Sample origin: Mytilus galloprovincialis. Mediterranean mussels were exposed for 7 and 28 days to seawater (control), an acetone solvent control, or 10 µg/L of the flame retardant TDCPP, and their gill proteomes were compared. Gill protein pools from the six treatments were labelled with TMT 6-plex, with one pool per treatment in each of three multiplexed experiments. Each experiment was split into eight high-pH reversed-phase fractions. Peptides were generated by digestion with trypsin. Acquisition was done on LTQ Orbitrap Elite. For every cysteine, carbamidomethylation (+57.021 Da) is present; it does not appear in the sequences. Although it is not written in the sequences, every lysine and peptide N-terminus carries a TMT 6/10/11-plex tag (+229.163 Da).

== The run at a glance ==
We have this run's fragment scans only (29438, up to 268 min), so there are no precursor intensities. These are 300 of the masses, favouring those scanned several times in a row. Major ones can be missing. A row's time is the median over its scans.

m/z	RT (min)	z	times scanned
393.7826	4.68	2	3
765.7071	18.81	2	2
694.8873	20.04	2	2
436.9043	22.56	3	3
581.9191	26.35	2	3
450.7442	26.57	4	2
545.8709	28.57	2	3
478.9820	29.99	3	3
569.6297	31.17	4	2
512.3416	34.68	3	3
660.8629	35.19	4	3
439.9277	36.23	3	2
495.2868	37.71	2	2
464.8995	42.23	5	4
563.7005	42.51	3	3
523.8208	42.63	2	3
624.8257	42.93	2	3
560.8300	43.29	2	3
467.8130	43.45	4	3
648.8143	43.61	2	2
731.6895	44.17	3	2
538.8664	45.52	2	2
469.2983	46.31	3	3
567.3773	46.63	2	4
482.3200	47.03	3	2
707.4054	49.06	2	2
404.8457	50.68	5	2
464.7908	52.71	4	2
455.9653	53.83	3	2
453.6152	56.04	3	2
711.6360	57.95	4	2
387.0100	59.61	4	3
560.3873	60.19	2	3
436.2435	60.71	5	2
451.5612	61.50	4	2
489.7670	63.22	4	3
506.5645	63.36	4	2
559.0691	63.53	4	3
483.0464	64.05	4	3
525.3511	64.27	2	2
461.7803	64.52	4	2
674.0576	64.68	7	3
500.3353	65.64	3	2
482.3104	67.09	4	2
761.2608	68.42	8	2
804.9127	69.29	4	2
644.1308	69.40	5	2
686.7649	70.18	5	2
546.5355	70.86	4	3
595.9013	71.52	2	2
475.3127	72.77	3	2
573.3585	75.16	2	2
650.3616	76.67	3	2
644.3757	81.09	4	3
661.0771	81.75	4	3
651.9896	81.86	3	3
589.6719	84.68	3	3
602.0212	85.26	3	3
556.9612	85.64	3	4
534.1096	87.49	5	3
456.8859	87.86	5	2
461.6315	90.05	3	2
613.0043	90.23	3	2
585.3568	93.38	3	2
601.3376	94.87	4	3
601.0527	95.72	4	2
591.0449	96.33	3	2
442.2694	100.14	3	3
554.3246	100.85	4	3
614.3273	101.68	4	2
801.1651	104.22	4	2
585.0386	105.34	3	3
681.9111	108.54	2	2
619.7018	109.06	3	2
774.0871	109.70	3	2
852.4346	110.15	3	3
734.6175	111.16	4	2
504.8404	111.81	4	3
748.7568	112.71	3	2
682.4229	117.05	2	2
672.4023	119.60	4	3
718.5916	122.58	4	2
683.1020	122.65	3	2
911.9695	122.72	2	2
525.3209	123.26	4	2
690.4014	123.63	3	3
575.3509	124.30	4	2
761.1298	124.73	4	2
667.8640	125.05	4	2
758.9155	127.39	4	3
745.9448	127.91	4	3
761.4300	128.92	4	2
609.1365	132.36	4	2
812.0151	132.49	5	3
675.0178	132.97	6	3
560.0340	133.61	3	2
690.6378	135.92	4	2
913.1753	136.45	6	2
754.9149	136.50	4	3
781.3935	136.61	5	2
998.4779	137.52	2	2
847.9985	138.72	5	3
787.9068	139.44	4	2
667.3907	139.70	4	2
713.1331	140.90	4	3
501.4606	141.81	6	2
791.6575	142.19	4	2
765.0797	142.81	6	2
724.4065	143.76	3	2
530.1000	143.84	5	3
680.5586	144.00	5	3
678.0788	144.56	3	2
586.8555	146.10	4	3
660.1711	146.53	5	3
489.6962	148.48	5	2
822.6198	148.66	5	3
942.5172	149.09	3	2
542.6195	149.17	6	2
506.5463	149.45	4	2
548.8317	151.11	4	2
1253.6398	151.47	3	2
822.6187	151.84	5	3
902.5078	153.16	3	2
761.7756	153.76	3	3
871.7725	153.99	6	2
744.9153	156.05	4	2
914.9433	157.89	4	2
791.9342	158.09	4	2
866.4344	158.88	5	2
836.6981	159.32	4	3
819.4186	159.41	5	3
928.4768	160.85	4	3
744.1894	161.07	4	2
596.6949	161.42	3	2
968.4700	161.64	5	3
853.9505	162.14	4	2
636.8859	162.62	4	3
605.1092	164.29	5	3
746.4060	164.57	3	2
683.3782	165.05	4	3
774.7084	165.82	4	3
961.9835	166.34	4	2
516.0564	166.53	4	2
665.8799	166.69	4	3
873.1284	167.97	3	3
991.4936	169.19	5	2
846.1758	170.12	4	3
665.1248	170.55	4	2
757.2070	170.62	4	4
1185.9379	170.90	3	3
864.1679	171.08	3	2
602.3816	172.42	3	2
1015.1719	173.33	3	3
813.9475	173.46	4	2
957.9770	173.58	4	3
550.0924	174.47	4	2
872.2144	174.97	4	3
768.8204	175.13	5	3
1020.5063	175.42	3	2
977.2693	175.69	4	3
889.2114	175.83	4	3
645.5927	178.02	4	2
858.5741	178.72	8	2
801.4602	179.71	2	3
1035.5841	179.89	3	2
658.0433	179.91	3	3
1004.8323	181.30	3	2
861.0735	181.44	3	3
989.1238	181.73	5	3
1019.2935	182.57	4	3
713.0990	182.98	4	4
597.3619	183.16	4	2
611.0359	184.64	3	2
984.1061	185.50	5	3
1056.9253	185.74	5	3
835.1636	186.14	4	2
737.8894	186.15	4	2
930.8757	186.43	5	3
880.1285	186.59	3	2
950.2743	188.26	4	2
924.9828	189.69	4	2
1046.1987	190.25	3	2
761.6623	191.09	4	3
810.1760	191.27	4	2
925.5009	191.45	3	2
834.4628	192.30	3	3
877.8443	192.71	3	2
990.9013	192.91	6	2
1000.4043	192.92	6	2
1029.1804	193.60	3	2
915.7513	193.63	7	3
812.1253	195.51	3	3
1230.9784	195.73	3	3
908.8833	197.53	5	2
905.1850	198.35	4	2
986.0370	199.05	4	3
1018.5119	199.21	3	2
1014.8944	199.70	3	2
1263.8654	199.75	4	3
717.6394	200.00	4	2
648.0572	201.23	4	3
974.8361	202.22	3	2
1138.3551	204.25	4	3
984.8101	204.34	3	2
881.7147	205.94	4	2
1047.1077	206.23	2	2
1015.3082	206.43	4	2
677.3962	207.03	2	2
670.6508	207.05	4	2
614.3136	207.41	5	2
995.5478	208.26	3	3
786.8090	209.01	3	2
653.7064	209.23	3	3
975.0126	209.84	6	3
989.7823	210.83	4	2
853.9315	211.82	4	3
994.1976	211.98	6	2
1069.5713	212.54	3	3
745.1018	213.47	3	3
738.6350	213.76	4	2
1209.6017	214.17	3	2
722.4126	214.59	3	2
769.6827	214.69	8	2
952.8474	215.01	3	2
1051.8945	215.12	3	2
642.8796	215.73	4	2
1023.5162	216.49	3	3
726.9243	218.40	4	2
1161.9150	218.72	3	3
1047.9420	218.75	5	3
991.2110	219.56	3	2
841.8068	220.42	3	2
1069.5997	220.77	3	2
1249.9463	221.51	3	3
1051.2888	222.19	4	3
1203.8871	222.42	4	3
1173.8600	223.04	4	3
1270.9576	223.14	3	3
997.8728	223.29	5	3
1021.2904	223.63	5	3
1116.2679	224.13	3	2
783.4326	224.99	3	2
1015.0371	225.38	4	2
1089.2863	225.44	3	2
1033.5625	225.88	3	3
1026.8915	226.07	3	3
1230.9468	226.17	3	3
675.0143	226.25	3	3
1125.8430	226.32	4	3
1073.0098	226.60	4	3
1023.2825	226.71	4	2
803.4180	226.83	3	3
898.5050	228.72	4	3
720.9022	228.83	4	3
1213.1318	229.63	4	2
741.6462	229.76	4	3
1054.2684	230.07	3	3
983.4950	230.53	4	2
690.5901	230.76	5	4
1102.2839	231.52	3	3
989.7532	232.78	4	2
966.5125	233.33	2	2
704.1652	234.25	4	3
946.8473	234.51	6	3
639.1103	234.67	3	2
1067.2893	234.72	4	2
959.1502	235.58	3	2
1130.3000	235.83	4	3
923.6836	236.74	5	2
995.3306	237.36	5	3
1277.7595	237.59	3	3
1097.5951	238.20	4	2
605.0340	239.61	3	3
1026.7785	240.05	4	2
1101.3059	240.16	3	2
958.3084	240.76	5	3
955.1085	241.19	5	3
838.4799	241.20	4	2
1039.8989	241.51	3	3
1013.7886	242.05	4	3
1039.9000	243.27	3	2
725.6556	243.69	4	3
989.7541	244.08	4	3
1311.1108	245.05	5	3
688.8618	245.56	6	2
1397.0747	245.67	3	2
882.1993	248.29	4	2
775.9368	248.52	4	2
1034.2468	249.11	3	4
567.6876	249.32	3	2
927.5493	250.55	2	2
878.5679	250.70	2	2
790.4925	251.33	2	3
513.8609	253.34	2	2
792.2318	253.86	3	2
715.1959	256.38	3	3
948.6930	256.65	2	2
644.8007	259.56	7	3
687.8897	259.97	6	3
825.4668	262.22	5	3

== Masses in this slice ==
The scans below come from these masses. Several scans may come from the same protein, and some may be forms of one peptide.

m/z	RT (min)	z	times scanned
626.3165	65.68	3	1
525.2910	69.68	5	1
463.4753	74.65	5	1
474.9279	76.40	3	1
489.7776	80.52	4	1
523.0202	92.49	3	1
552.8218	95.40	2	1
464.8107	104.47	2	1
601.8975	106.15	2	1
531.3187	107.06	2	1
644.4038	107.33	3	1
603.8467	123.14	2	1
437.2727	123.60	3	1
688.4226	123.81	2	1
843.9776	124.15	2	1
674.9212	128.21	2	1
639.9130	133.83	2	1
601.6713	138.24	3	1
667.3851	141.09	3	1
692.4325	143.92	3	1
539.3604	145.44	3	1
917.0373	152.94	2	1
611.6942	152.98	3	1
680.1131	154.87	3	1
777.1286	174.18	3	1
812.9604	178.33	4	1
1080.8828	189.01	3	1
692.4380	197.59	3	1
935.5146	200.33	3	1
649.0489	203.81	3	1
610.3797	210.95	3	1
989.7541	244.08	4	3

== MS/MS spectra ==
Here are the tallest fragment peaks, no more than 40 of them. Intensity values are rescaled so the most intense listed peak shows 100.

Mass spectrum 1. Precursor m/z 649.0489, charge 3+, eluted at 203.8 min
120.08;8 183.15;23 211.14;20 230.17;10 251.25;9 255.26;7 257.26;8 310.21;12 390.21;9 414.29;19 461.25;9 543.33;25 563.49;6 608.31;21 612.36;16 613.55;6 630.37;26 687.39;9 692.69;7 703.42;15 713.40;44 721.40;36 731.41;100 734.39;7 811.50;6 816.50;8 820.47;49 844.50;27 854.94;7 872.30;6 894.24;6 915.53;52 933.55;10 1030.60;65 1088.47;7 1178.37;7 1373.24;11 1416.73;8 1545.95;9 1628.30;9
Candidate sequences:
1. ALESTIAPIVIFATNR (prob. 99%)
Ions assigned: {"Imm-F": 120.08, "int(PI-CO)": 183.15, "int(PI)": 211.14, "cleaved tag": 230.17, "int(PIV)": 310.21, "y3": 390.21, "b2": 414.29, "y4": 461.25, "b3": 543.33, "y5": 608.31, "b4-H2O": 612.36, "b4": 630.37, "a5": 703.42, "b5-H2O": 713.40, "y6": 721.40, "b5": 731.41, "a6": 816.50, "y7": 820.47, "b6": 844.50, "b7": 915.53, "y8": 933.55, "y9": 1030.60}

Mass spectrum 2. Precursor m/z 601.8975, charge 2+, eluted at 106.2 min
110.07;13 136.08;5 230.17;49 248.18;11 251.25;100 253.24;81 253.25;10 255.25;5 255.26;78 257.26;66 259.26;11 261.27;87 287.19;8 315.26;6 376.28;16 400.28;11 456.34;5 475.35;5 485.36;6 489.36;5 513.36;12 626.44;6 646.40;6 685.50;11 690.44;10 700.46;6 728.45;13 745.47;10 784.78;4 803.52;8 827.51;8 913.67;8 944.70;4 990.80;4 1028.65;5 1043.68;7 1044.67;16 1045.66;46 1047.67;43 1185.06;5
Candidate sequences:
1. GLLSQVK (prob. 50%)
2. another sequence or form (prob. 50%)
Ions assigned: {"cleaved tag": 230.17, "b1": 287.19, "y1": 376.28, "b2": 400.28, "y2": 475.35, "a3": 485.36, "b3": 513.36, "y4": 690.44, "a5": 700.46, "b5": 728.45, "y5": 803.52, "b6": 827.51}

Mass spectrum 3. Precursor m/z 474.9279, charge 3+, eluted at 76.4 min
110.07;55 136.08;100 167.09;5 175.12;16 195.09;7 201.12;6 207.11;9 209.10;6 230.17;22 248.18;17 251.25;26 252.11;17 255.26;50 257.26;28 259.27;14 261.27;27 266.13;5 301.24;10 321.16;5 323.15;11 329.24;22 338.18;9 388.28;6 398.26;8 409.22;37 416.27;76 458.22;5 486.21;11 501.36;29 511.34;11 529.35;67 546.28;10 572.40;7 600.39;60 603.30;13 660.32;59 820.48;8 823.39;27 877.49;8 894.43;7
Candidate sequences:
1. VSLAYGGHAYR (prob. 99%)
Ions assigned: {"Imm-H": 110.07, "Imm-Y": 136.08, "int(GH-CO)": 167.09, "y1": 175.12, "int(GH)": 195.09, "int(SL)": 201.12, "int(HA)": 209.10, "cleaved tag": 230.17, "int(GGH)": 252.11, "int(GHA)": 266.13, "a1": 301.24, "y2-NH3": 321.16, "int(GGHA)": 323.15, "b1": 329.24, "y2": 338.18, "a2": 388.28, "b2-H2O": 398.26, "y3": 409.22, "b2": 416.27, "a3": 501.36, "b3-H2O": 511.34, "b3": 529.35, "y4": 546.28, "a4": 572.40, "b4": 600.39, "y5": 603.30, "y6": 660.32, "b6": 820.48, "y7": 823.39, "b7": 877.49, "y8": 894.43}

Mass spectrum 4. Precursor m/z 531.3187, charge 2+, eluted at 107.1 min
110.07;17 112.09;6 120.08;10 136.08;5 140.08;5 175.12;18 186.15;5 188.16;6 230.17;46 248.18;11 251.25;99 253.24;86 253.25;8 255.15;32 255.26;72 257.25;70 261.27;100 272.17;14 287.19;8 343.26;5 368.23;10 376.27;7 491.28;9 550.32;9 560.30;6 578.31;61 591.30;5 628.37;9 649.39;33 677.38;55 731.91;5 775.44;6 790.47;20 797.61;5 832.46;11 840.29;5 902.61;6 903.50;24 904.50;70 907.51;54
Candidate sequences:
1. GFGSVLPR (prob. 99%)
Ions assigned: {"Imm-R-NH3": 112.09, "Imm-F": 120.08, "y1": 175.12, "cleaved tag": 230.17, "y2-NH3": 255.15, "y2": 272.17, "b1": 287.19, "y3-NH3": 368.23, "b3": 491.28, "a4": 550.32, "b4-H2O": 560.30, "b4": 578.31, "y6": 628.37, "a5": 649.39, "b5": 677.38, "y7": 775.44, "b6": 790.47}

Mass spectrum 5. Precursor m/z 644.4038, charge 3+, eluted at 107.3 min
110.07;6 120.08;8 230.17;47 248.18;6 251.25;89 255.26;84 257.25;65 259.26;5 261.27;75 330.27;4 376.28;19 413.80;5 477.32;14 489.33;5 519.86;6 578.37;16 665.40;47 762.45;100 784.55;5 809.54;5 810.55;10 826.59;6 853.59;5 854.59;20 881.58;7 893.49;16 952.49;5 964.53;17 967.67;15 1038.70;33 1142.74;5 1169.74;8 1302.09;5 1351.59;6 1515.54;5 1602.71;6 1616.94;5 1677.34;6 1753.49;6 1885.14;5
Candidate sequences:
1. GKPIIAMPSTTK (prob. 99%)
Ions assigned: {"cleaved tag": 230.17, "y1": 376.28, "y2": 477.32, "b6(2+)": 519.86, "y3": 578.37, "y4": 665.40, "y5": 762.45, "a4": 826.59, "b4": 854.59, "y6": 893.49, "y7": 964.53, "b5": 967.67, "b6": 1038.70, "b7": 1169.74}

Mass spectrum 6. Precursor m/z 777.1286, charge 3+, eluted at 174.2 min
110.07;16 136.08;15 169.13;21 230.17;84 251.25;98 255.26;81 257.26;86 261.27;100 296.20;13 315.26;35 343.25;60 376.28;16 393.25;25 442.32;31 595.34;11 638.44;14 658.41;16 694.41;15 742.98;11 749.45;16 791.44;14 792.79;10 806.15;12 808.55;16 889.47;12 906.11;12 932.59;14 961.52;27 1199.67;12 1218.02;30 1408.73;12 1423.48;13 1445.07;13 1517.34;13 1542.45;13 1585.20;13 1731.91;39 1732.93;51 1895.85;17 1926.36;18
Candidate sequences:
1. IVPVVALYAGRPDMLEK (prob. 99%)
Ions assigned: {"Imm-Y": 136.08, "cleaved tag": 230.17, "int(VPV)": 296.20, "a1": 315.26, "b1": 343.25, "y1": 376.28, "b2": 442.32, "b4": 638.44, "y4": 749.45, "b6": 808.55, "y6": 961.52}

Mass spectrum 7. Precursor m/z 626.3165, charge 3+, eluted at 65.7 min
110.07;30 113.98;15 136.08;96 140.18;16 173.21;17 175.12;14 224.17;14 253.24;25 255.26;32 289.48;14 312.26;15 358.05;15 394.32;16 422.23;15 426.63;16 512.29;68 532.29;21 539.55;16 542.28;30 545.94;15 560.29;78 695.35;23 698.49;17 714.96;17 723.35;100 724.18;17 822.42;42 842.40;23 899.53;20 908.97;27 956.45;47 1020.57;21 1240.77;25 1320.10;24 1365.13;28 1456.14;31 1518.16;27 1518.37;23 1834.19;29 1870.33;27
Candidate sequences:
1. DNTYVVNNTDHSIR (prob. 99%)
Ions assigned: {"Imm-H": 110.07, "Imm-Y": 136.08, "y1": 175.12, "y4": 512.29, "a3": 532.29, "b3-H2O": 542.28, "b3": 560.29, "a4": 695.35, "b4": 723.35, "b5": 822.42, "y7": 842.40, "y8": 956.45}

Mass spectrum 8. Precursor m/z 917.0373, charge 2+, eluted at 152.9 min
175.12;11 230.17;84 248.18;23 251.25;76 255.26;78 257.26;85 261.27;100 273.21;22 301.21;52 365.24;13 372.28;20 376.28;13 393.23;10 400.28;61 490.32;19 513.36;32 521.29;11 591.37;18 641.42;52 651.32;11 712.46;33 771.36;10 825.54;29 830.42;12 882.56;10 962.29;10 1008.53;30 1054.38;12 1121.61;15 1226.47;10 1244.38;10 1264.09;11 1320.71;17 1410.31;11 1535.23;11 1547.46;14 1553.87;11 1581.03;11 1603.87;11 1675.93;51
Candidate sequences:
1. AVIQALGSCLTNK (prob. 99%)
Ions assigned: {"cleaved tag": 230.17, "a1": 273.21, "b1": 301.21, "a2": 372.28, "y1": 376.28, "b2": 400.28, "y2": 490.32, "b3": 513.36, "y3": 591.37, "b4": 641.42, "b5": 712.46, "b6": 825.54, "b7": 882.56, "y7": 1008.53, "y8": 1121.61, "y10": 1320.71}

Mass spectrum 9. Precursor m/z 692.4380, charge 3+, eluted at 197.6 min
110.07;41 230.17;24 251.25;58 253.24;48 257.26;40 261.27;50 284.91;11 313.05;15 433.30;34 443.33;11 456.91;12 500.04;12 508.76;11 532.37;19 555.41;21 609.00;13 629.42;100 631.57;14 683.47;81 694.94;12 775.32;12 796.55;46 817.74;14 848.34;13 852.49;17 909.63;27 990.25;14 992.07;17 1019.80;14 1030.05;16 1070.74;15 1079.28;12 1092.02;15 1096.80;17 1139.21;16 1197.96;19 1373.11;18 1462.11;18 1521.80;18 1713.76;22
Candidate sequences:
1. IVLQLIALTDHPVGK (prob. 99%)
Ions assigned: {"Imm-H": 110.07, "cleaved tag": 230.17, "y2": 433.30, "y3": 532.37, "b3": 555.41, "y4": 629.42, "b4": 683.47, "b5": 796.55, "b6": 909.63}

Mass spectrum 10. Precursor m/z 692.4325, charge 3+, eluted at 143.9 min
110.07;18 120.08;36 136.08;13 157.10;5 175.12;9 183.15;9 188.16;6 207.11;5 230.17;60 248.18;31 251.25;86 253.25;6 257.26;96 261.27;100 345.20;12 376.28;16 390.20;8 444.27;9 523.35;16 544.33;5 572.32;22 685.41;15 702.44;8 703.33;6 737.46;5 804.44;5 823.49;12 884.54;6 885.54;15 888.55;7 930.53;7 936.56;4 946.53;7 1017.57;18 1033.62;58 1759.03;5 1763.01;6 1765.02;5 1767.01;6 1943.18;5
Candidate sequences:
1. DVQLKPLSNVFK (prob. 99%)
Ions assigned: {"Imm-F": 120.08, "cleaved tag": 230.17, "b1": 345.20, "y1": 376.28, "b2": 444.27, "y2": 523.35, "a3": 544.33, "b3": 572.32, "b4": 685.41, "y5": 823.49, "y6": 936.56, "y7": 1033.62}

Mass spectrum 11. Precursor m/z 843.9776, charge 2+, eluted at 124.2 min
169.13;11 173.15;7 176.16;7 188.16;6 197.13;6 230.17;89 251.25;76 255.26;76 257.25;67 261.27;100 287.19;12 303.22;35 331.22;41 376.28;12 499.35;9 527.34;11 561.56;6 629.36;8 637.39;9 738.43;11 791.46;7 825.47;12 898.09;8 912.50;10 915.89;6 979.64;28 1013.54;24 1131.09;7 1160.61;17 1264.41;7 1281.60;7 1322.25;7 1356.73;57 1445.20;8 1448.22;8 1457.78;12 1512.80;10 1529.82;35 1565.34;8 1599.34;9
Candidate sequences:
1. TPVFTSSTFNK (prob. 99%)
Ions assigned: {"cleaved tag": 230.17, "a1": 303.22, "b1": 331.22, "y1": 376.28, "a3": 499.35, "b3": 527.34, "y3": 637.39, "y4": 738.43, "y5": 825.47, "y6": 912.50, "y7": 1013.54, "y8": 1160.61, "y10": 1356.73}

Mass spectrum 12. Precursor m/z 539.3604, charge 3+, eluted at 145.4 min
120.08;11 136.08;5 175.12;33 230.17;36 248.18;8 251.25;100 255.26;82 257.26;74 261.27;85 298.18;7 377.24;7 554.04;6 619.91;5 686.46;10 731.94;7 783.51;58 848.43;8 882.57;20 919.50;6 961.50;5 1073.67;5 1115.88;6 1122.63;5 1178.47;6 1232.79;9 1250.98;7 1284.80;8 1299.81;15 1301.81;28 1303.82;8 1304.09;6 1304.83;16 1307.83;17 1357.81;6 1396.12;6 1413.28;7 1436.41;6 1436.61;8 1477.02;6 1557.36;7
Candidate sequences:
1. FKVPSIVVLR (prob. 99%)
Ions assigned: {"Imm-F": 120.08, "y1": 175.12, "cleaved tag": 230.17, "b1": 377.24, "y6": 686.46, "y7": 783.51, "y8": 882.57}

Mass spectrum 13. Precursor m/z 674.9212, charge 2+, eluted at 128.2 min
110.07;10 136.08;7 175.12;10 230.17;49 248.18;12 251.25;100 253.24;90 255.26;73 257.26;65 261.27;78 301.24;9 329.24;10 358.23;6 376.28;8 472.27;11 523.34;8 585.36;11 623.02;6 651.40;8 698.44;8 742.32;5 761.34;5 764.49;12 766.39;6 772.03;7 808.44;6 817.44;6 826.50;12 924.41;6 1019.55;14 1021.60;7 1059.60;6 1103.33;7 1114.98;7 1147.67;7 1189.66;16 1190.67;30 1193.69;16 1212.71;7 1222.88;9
Candidate sequences:
1. QNLLQFK (prob. 85%)
2. another sequence or form (prob. 15%)
Ions assigned: {"cleaved tag": 230.17, "b1": 358.23, "y1": 376.28, "b2": 472.27, "y2": 523.34, "b3": 585.36, "y3": 651.40, "b4": 698.44, "y4": 764.49, "b5": 826.50}

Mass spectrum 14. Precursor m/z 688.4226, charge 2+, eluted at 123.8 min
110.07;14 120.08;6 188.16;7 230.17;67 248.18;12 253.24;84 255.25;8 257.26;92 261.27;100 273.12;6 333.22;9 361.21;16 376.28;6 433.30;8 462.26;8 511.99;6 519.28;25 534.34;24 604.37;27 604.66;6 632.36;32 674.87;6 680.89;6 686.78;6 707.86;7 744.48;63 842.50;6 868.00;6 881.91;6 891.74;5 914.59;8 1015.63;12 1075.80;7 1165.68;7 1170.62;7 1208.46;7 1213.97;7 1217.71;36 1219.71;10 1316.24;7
Candidate sequences:
1. MTGLPITGK (prob. 99%)
Ions assigned: {"cleaved tag": 230.17, "a1": 333.22, "b1": 361.21, "y1": 376.28, "y2": 433.30, "b2": 462.26, "b3": 519.28, "y3": 534.34, "a4": 604.37, "b4": 632.36, "y5": 744.48, "b6": 842.50, "y7": 914.59, "y8": 1015.63}

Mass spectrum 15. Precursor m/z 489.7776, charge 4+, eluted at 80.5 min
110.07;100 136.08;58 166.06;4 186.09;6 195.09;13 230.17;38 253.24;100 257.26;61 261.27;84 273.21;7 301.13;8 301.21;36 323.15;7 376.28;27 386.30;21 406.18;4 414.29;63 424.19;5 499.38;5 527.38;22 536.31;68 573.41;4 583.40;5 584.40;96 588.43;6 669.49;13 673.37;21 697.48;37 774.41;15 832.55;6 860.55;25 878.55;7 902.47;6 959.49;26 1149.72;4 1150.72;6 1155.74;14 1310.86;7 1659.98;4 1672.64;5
Candidate sequences:
1. ALIGLYHGQTHCK (prob. 99%)
Ions assigned: {"Imm-H": 110.07, "Imm-Y": 136.08, "int(GQ)": 186.09, "int(HG)": 195.09, "cleaved tag": 230.17, "a1": 273.21, "int(YH)": 301.13, "b1": 301.21, "int(HGQ)": 323.15, "y1": 376.28, "a2": 386.30, "b2": 414.29, "int(HGQT)": 424.19, "a3": 499.38, "b3": 527.38, "y2": 536.31, "b4": 584.40, "a5": 669.49, "y3": 673.37, "b5": 697.48, "y4": 774.41, "a6": 832.55, "b6": 860.55, "y5": 902.47, "y6": 959.49}

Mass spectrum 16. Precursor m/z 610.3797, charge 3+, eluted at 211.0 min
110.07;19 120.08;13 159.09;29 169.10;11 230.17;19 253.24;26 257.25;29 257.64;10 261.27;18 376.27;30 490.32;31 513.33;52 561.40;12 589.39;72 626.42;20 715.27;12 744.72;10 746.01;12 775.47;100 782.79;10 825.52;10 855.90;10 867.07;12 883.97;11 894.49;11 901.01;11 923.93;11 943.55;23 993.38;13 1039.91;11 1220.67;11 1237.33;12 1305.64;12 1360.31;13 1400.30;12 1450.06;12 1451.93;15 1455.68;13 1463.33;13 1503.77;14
Candidate sequences:
1. FLVWPALFLHK (prob. 99%)
Ions assigned: {"Imm-H": 110.07, "Imm-F": 120.08, "Imm-W": 159.09, "int(PA)": 169.10, "cleaved tag": 230.17, "y1": 376.27, "b2": 490.32, "y2": 513.33, "a3": 561.40, "b3": 589.39, "y3": 626.42, "b4": 775.47, "b6": 943.55}

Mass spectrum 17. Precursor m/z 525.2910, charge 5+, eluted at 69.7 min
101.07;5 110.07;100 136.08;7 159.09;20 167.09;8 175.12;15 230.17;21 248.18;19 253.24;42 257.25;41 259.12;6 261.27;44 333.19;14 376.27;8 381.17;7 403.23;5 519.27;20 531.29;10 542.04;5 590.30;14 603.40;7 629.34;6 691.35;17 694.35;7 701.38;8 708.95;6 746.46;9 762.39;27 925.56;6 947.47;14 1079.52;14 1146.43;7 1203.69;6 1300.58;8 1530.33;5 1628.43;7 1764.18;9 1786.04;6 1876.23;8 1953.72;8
Candidate sequences:
1. LKGVVTHSSGNHGQATAWASR (prob. 90%)
Ions assigned: {"Imm-Q": 101.07, "Imm-H": 110.07, "Imm-W": 159.09, "y1": 175.12, "cleaved tag": 230.17, "y3": 333.19, "y4": 519.27, "y5": 590.30, "y6": 691.35, "y7": 762.39, "y9": 947.47}

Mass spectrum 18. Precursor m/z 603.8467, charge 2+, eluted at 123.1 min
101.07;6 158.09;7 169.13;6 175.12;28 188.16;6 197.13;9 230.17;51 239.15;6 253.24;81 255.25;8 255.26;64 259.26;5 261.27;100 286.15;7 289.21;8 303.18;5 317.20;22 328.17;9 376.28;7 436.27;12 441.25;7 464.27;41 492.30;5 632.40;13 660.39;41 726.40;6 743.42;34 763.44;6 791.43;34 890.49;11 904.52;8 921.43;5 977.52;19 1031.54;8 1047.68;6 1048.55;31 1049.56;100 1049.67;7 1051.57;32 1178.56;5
Candidate sequences:
1. SFPVMLQR (prob. 99%)
Ions assigned: {"Imm-Q": 101.07, "y1-NH3": 158.09, "y1": 175.12, "cleaved tag": 230.17, "y2-NH3": 286.15, "a1": 289.21, "y2": 303.18, "b1": 317.20, "int(PVM)": 328.17, "a2": 436.27, "int(PVML)": 441.25, "b2": 464.27, "a4": 632.40, "b4": 660.39, "y6-NH3": 726.40, "y6": 743.42, "a5": 763.44, "b5": 791.43, "y7": 890.49, "b6": 904.52}

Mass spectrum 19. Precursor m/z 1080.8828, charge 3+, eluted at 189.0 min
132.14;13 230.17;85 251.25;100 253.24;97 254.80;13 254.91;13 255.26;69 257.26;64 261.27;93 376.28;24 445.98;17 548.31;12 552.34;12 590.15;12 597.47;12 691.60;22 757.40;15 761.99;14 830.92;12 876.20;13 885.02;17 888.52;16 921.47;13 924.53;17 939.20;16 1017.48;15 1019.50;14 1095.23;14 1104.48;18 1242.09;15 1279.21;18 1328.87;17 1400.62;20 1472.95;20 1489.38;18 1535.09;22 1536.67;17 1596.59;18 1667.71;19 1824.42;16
Candidate sequences: unassigned

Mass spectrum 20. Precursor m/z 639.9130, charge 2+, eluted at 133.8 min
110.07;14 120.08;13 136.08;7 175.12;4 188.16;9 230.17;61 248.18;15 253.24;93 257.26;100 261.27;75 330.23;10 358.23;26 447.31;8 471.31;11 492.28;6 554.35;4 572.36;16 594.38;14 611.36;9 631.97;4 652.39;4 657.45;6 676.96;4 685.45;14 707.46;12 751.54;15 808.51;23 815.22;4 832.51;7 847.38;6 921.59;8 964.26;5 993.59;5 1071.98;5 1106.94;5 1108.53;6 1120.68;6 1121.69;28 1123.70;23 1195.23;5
Candidate sequences:
1. QITLFAK (prob. 99%)
Ions assigned: {"Imm-F": 120.08, "cleaved tag": 230.17, "a1": 330.23, "b1": 358.23, "y2": 447.31, "b2": 471.31, "b3-H2O": 554.35, "b3": 572.36, "y3": 594.38, "a4": 657.45, "b4": 685.45, "y4": 707.46, "y5": 808.51, "b5": 832.51, "y6": 921.59}

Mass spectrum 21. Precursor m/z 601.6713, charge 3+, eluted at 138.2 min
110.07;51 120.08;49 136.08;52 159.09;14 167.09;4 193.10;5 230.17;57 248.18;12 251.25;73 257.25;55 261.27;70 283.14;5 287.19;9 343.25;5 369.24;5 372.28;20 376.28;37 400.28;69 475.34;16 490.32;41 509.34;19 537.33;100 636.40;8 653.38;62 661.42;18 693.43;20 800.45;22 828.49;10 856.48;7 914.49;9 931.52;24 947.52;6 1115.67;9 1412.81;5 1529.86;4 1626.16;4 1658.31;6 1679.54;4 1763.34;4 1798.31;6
Candidate sequences:
1. GLHVGYFFYNK (prob. 99%)
Ions assigned: {"Imm-H": 110.07, "Imm-F": 120.08, "Imm-Y": 136.08, "cleaved tag": 230.17, "b1": 287.19, "a2": 372.28, "y1": 376.28, "b2": 400.28, "y2": 490.32, "a3": 509.34, "b3": 537.33, "b4": 636.40, "y3": 653.38, "b5": 693.43, "y4": 800.45, "a6": 828.49, "b6": 856.48, "y5": 947.52}

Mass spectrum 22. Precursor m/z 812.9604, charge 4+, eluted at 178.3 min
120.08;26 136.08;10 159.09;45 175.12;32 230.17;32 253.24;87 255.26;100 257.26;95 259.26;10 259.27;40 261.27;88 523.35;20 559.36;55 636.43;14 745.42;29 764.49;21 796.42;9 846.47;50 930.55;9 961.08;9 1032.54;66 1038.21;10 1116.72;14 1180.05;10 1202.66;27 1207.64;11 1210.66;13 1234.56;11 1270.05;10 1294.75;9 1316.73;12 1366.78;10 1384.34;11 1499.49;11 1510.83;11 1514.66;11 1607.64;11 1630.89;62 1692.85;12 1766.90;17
Candidate sequences:
1. SKLQSFSEPRPAFLAVWTADTVALR (prob. 90%)
Ions assigned: {"Imm-F": 120.08, "Imm-W": 159.09, "y1": 175.12, "cleaved tag": 230.17, "y5": 559.36, "y7": 745.42, "y8": 846.47, "y9": 1032.54, "y11": 1202.66, "y15": 1630.89}

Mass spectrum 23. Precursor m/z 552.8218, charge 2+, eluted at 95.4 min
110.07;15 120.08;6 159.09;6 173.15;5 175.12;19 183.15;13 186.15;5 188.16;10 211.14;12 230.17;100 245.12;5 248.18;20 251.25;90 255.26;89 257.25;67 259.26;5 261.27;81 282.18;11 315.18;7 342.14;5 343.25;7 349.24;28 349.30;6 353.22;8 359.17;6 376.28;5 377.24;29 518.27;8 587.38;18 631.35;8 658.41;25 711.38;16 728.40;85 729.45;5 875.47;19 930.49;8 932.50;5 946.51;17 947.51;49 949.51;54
Candidate sequences:
1. FPLAANSR (prob. 99%)
Ions assigned: {"Imm-F": 120.08, "y1": 175.12, "cleaved tag": 230.17, "y2-NH3": 245.12, "int(PLA)": 282.18, "a1": 349.24, "int(PLAA)": 353.22, "y3-NH3": 359.17, "b1": 377.24, "y5": 518.27, "b3": 587.38, "y6": 631.35, "b4": 658.41, "y7-NH3": 711.38, "y7": 728.40, "b5": 729.45}

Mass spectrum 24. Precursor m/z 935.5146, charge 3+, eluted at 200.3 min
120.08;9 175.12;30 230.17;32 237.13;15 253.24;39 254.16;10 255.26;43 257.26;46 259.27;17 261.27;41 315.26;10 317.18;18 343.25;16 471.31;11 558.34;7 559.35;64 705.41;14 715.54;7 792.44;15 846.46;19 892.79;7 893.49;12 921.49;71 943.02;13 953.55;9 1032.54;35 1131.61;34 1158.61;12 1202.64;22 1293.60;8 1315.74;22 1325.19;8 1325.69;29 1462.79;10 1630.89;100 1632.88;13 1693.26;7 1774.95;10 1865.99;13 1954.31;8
Against scan 22, this peptide measures about 444.29 Da lighter. The peaks in common include scan 22's y1, y5, y8, y9, y11 and y15.
Candidate sequences:
1. LQSFSEPRPAFLAVWTADTVALR (prob. 99%)
Ions assigned: {"Imm-F": 120.08, "y1": 175.12, "cleaved tag": 230.17, "int(PR)": 254.16, "a1": 315.26, "b1": 343.25, "b2": 471.31, "b3": 558.34, "y5": 559.35, "b4": 705.41, "b5": 792.44, "y8": 846.46, "a6": 893.49, "b6": 921.49, "y9": 1032.54, "y10": 1131.61, "y21-H2O(2+)": 1158.61, "y11": 1202.64, "y12": 1315.74, "b10-NH3": 1325.69, "y13": 1462.79, "y15": 1630.89}

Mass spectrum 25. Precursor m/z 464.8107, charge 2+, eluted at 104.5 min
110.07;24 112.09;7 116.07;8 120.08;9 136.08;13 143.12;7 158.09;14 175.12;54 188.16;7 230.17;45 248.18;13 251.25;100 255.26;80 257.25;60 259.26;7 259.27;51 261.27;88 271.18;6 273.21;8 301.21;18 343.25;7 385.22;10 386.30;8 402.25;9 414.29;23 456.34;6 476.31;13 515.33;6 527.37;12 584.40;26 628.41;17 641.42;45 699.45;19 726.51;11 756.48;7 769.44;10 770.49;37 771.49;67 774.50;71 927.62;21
Candidate sequences:
1. ALLGGLR (prob. 90%)
Ions assigned: {"Imm-R-NH3": 112.09, "y1-NH3": 158.09, "y1": 175.12, "cleaved tag": 230.17, "y2-NH3": 271.18, "a1": 273.21, "b1": 301.21, "y4-NH3": 385.22, "a2": 386.30, "y4": 402.25, "b2": 414.29, "y5": 515.33, "b3": 527.37, "b4": 584.40, "y6": 628.41, "b5": 641.42}

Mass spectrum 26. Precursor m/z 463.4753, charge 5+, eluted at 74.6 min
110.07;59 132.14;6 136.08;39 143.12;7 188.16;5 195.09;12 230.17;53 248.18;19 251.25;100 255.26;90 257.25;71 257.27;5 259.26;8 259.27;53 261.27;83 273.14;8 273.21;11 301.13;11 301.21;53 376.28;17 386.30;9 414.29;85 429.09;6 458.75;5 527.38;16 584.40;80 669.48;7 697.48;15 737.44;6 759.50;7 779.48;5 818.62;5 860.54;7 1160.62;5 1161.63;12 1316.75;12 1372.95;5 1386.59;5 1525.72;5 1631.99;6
Compared with scan 15, the neutral mass is about 357.26 Da heavier. Shared peaks include that scan's b1, b2, b3, b4, b5, b6 and y1. Shifted by that mass: scan 15's y6 to 1316.75 (y7 here).
Candidate sequences:
1. ALIGLYHGQTHCKK (prob. 99%)
Ions assigned: {"Imm-H": 110.07, "Imm-Y": 136.08, "cleaved tag": 230.17, "a1": 273.21, "b1": 301.21, "y1": 376.28, "a2": 386.30, "b2": 414.29, "b3": 527.38, "b4": 584.40, "a5": 669.48, "b5": 697.48, "b6": 860.54, "y7": 1316.75}

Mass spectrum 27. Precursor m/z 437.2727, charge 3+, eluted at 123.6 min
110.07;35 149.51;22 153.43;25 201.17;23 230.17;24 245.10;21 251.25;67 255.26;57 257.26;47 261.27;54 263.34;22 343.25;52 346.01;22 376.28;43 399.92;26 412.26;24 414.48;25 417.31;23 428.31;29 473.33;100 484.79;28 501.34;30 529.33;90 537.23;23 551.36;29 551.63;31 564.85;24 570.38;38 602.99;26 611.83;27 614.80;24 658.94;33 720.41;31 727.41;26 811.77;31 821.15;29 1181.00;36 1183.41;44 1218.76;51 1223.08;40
Candidate sequences:
1. LWPNPPK (prob. 75%)
2. another sequence or form (prob. 25%)
Ions assigned: {"cleaved tag": 230.17, "b1": 343.25, "y1": 376.28, "y2": 473.33, "a2": 501.34, "b2": 529.33, "y3": 570.38}

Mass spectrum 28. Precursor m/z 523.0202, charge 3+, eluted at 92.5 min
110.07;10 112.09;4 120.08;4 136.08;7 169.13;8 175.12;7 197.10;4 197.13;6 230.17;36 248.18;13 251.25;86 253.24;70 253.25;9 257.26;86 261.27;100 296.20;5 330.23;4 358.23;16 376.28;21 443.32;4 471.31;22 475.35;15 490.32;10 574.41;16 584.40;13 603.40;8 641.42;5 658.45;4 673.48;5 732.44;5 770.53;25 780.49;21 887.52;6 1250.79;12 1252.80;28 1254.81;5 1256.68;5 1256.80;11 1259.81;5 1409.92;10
Candidate sequences:
1. QIIGRPVVVK (prob. 99%)
Ions assigned: {"Imm-R-NH3": 112.09, "cleaved tag": 230.17, "int(PVV)": 296.20, "a1": 330.23, "b1": 358.23, "y1": 376.28, "a2": 443.32, "b2": 471.31, "y2": 475.35, "y3": 574.41, "b3": 584.40, "b4": 641.42, "y4": 673.48, "y5": 770.53, "b5-NH3": 780.49}

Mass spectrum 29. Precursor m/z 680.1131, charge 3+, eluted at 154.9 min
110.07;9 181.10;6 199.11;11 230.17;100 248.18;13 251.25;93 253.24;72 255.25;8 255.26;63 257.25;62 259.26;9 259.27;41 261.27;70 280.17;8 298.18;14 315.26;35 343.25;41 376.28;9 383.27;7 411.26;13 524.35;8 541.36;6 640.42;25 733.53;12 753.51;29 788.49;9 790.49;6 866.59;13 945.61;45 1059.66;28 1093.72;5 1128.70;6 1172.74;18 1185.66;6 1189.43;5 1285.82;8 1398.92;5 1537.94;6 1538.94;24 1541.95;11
Candidate sequences:
1. IPTVLLLNPDKK (prob. 99%)
Ions assigned: {"cleaved tag": 230.17, "int(PTV-H2O)": 280.17, "int(PTV)": 298.18, "a1": 315.26, "b1": 343.25, "y1": 376.28, "int(PTVL)": 411.26, "int(PTVLL)": 524.35, "b3": 541.36, "b4": 640.42, "y2": 733.53, "b5": 753.51, "b6": 866.59, "y4": 945.61, "y5": 1059.66, "b8": 1093.72, "y6": 1172.74, "y7": 1285.82, "y8": 1398.92}

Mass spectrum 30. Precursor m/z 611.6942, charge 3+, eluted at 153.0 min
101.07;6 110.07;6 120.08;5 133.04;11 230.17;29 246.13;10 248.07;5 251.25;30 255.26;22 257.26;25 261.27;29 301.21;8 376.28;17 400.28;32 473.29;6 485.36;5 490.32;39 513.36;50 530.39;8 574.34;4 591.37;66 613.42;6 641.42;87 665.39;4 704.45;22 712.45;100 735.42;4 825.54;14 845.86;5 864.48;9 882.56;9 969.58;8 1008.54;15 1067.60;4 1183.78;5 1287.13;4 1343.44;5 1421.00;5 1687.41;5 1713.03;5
The same neutral mass as scan 8, at another charge and at about the same time. Recurring here: that scan's b4, b5, b6, b7, y1, y2, y3 and y7.
Candidate sequences:
1. AVIQALGSCLTNK (prob. 99%)
Ions assigned: {"Imm-Q": 101.07, "Imm-C(cam)": 133.04, "cleaved tag": 230.17, "int(SC)": 248.07, "b1": 301.21, "y1": 376.28, "b2": 400.28, "y2-NH3": 473.29, "a3": 485.36, "y2": 490.32, "b3": 513.36, "y3-NH3": 574.34, "y3": 591.37, "a4": 613.42, "b4": 641.42, "y4": 704.45, "b5": 712.45, "b6": 825.54, "y5": 864.48, "b7": 882.56, "b8": 969.58, "y7": 1008.54}

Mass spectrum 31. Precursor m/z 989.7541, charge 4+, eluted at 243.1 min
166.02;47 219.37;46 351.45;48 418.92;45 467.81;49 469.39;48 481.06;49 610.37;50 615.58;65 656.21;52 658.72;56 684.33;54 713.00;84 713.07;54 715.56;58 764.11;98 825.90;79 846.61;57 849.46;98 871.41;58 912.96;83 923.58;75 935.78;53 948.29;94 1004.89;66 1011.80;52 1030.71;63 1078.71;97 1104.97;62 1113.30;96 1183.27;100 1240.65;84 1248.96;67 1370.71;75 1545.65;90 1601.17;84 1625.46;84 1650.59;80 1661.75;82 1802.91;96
Candidate sequences: unknown

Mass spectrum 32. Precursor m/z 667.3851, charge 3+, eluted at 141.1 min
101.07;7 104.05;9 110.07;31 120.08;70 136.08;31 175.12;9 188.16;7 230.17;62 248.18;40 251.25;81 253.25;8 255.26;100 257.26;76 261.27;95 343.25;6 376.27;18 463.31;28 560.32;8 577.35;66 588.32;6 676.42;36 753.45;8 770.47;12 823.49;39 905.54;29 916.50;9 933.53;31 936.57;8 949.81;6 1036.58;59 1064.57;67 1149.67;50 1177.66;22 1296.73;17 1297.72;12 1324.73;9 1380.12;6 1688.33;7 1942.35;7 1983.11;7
Candidate sequences:
1. RPLSSYMIFVNSK (prob. 99%)
Ions assigned: {"Imm-M": 104.05, "Imm-F": 120.08, "Imm-Y": 136.08, "cleaved tag": 230.17, "y1": 376.27, "y2": 463.31, "y3-NH3": 560.32, "y3": 577.35, "y4": 676.42, "b5-NH3": 753.45, "b5": 770.47, "y5": 823.49, "a6": 905.54, "b6-NH3": 916.50, "b6": 933.53, "y6": 936.57, "a7": 1036.58, "b7": 1064.57, "a8": 1149.67, "b8": 1177.66, "a9": 1296.73, "b9": 1324.73}

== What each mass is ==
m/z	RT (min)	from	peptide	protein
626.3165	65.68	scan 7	DNTYVVNNTDHSIR	Uncharacterized protein (A0A8B6D801)
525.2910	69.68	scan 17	LKGVVTHSSGNHGQATAWASR	Serine racemase (A0A8B6D8G7)
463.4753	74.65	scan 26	ALIGLYHGQTHCKK	Trifunctional enzyme subunit alpha, mitochondrial (A0A8B6CMG1)
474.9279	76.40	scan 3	VSLAYGGHAYR	Uncharacterized protein (A0A8B6D801)
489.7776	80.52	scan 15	ALIGLYHGQTHCK	Trifunctional enzyme subunit alpha, mitochondrial (A0A8B6CMG1)
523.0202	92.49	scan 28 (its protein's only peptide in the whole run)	QIIGRPVVVK	U6 snRNA-associated Sm-like protein LSm6 (A0A8B6ECC5) (rests on one peptide)
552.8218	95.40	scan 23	FPLAANSR	Dihydrolipoyl dehydrogenase (A0A8B6DQH5)
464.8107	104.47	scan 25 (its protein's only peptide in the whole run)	ALLGGLR	Uncharacterized protein (A0A8B6E9B8) (rests on one peptide)
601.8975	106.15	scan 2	GLLSQVK (uncertain)	Nesprin-1 (A0A8B6F2T3), if the peptide is right
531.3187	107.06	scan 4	GFGSVLPR	Uncharacterized protein (A0A8B6G9Y3)
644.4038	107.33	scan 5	GKPIIAMPSTTK	Acetyl-CoA hydrolase (A0A8B6CDR5)
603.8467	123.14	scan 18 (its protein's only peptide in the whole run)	SFPVMLQR	MgC1q15 (rests on one peptide)
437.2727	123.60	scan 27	LWPNPPK (uncertain)	Serine racemase (A0A8B6D8G7), if the peptide is right
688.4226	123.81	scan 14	MTGLPITGK	Matrix metalloproteinase-14 (Membrane-inserted) (A0A8B6FQS1)
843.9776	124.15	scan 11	TPVFTSSTFNK	Serine racemase (A0A8B6D8G7)
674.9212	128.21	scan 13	QNLLQFK	Uncharacterized protein (A0A8B6EX58)
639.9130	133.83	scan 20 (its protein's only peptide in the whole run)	QITLFAK	Uncharacterized protein (A0A8B6D8U0) (rests on one peptide)
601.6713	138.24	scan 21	GLHVGYFFYNK	Thioredoxin domain-containing protein (A0A8B6HM16)
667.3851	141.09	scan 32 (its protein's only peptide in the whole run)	RPLSSYMIFVNSK	HMG box domain-containing protein (A0A8B6ENN9) (rests on one peptide)
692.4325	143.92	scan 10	DVQLKPLSNVFK	Matrix metalloproteinase-14 (Membrane-inserted) (A0A8B6FQS1)
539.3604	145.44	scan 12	FKVPSIVVLR	Thioredoxin domain-containing protein (A0A8B6HM16)
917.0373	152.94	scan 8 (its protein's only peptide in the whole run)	AVIQALGSCLTNK	Glycine hydroxymethyltransferase (A0A8B6D5N5) (rests on one peptide)
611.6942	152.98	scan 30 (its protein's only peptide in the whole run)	AVIQALGSCLTNK	Glycine hydroxymethyltransferase (A0A8B6D5N5) (rests on one peptide)
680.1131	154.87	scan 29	IPTVLLLNPDKK	PH domain-containing protein (A0A8B6BZI0)
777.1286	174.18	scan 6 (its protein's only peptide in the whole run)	IVPVVALYAGRPDMLEK	BTB/POZ domain-containing protein 8 (A0A8B6EPL8) (rests on one peptide)
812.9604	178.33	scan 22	SKLQSFSEPRPAFLAVWTADTVALR	C1q domain-containing protein (A0A8B6D0S5)
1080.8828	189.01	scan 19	unlabelled	-
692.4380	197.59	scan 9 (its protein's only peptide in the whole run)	IVLQLIALTDHPVGK	Fibronectin type-III domain-containing protein (A0A8B6G0F8) (rests on one peptide)
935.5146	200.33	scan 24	LQSFSEPRPAFLAVWTADTVALR	C1q domain-containing protein (A0A8B6D0S5)
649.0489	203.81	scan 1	ALESTIAPIVIFATNR	RuvB-like helicase (A0A8B6CPS6)
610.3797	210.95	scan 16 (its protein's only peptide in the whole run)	FLVWPALFLHK	Mitochondria-eating protein (A0A8B6HT72) (rests on one peptide)
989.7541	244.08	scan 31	unlabelled	-

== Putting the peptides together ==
- Scans 3 and 7: 2 peptides of Uncharacterized protein (MGAL_10B007170, A0A8B6D801). These scans cover residues 27-51 of its 111 residues.
- Scans 10 and 14: 2 peptides of Matrix metalloproteinase-14 (Membrane-inserted) (MGAL_10B067316, A0A8B6FQS1). These scans cover residues 1-9 and 44-55 of its 443 residues.
- Scans 11 and 17: 2 peptides of Serine racemase (MGAL_10B036410, A0A8B6D8G7). These scans cover residues 24-34 and 72-92 of its 331 residues. Scan 27 may belong here too.
- Scans 12 and 21: 2 peptides of Thioredoxin domain-containing protein (MGAL_10B068796, A0A8B6HM16). These scans cover residues 279-289 and 620-629 of its 918 residues.
- Scans 15 and 26: 2 peptides of Trifunctional enzyme subunit alpha, mitochondrial (MGAL_10B033388, A0A8B6CMG1). These scans cover residues 339-352 of its 764 residues.
- Scans 22 and 24: 2 peptides of C1q domain-containing protein (MGAL_10B072756, A0A8B6D0S5). These scans cover residues 156-180 of its 296 residues.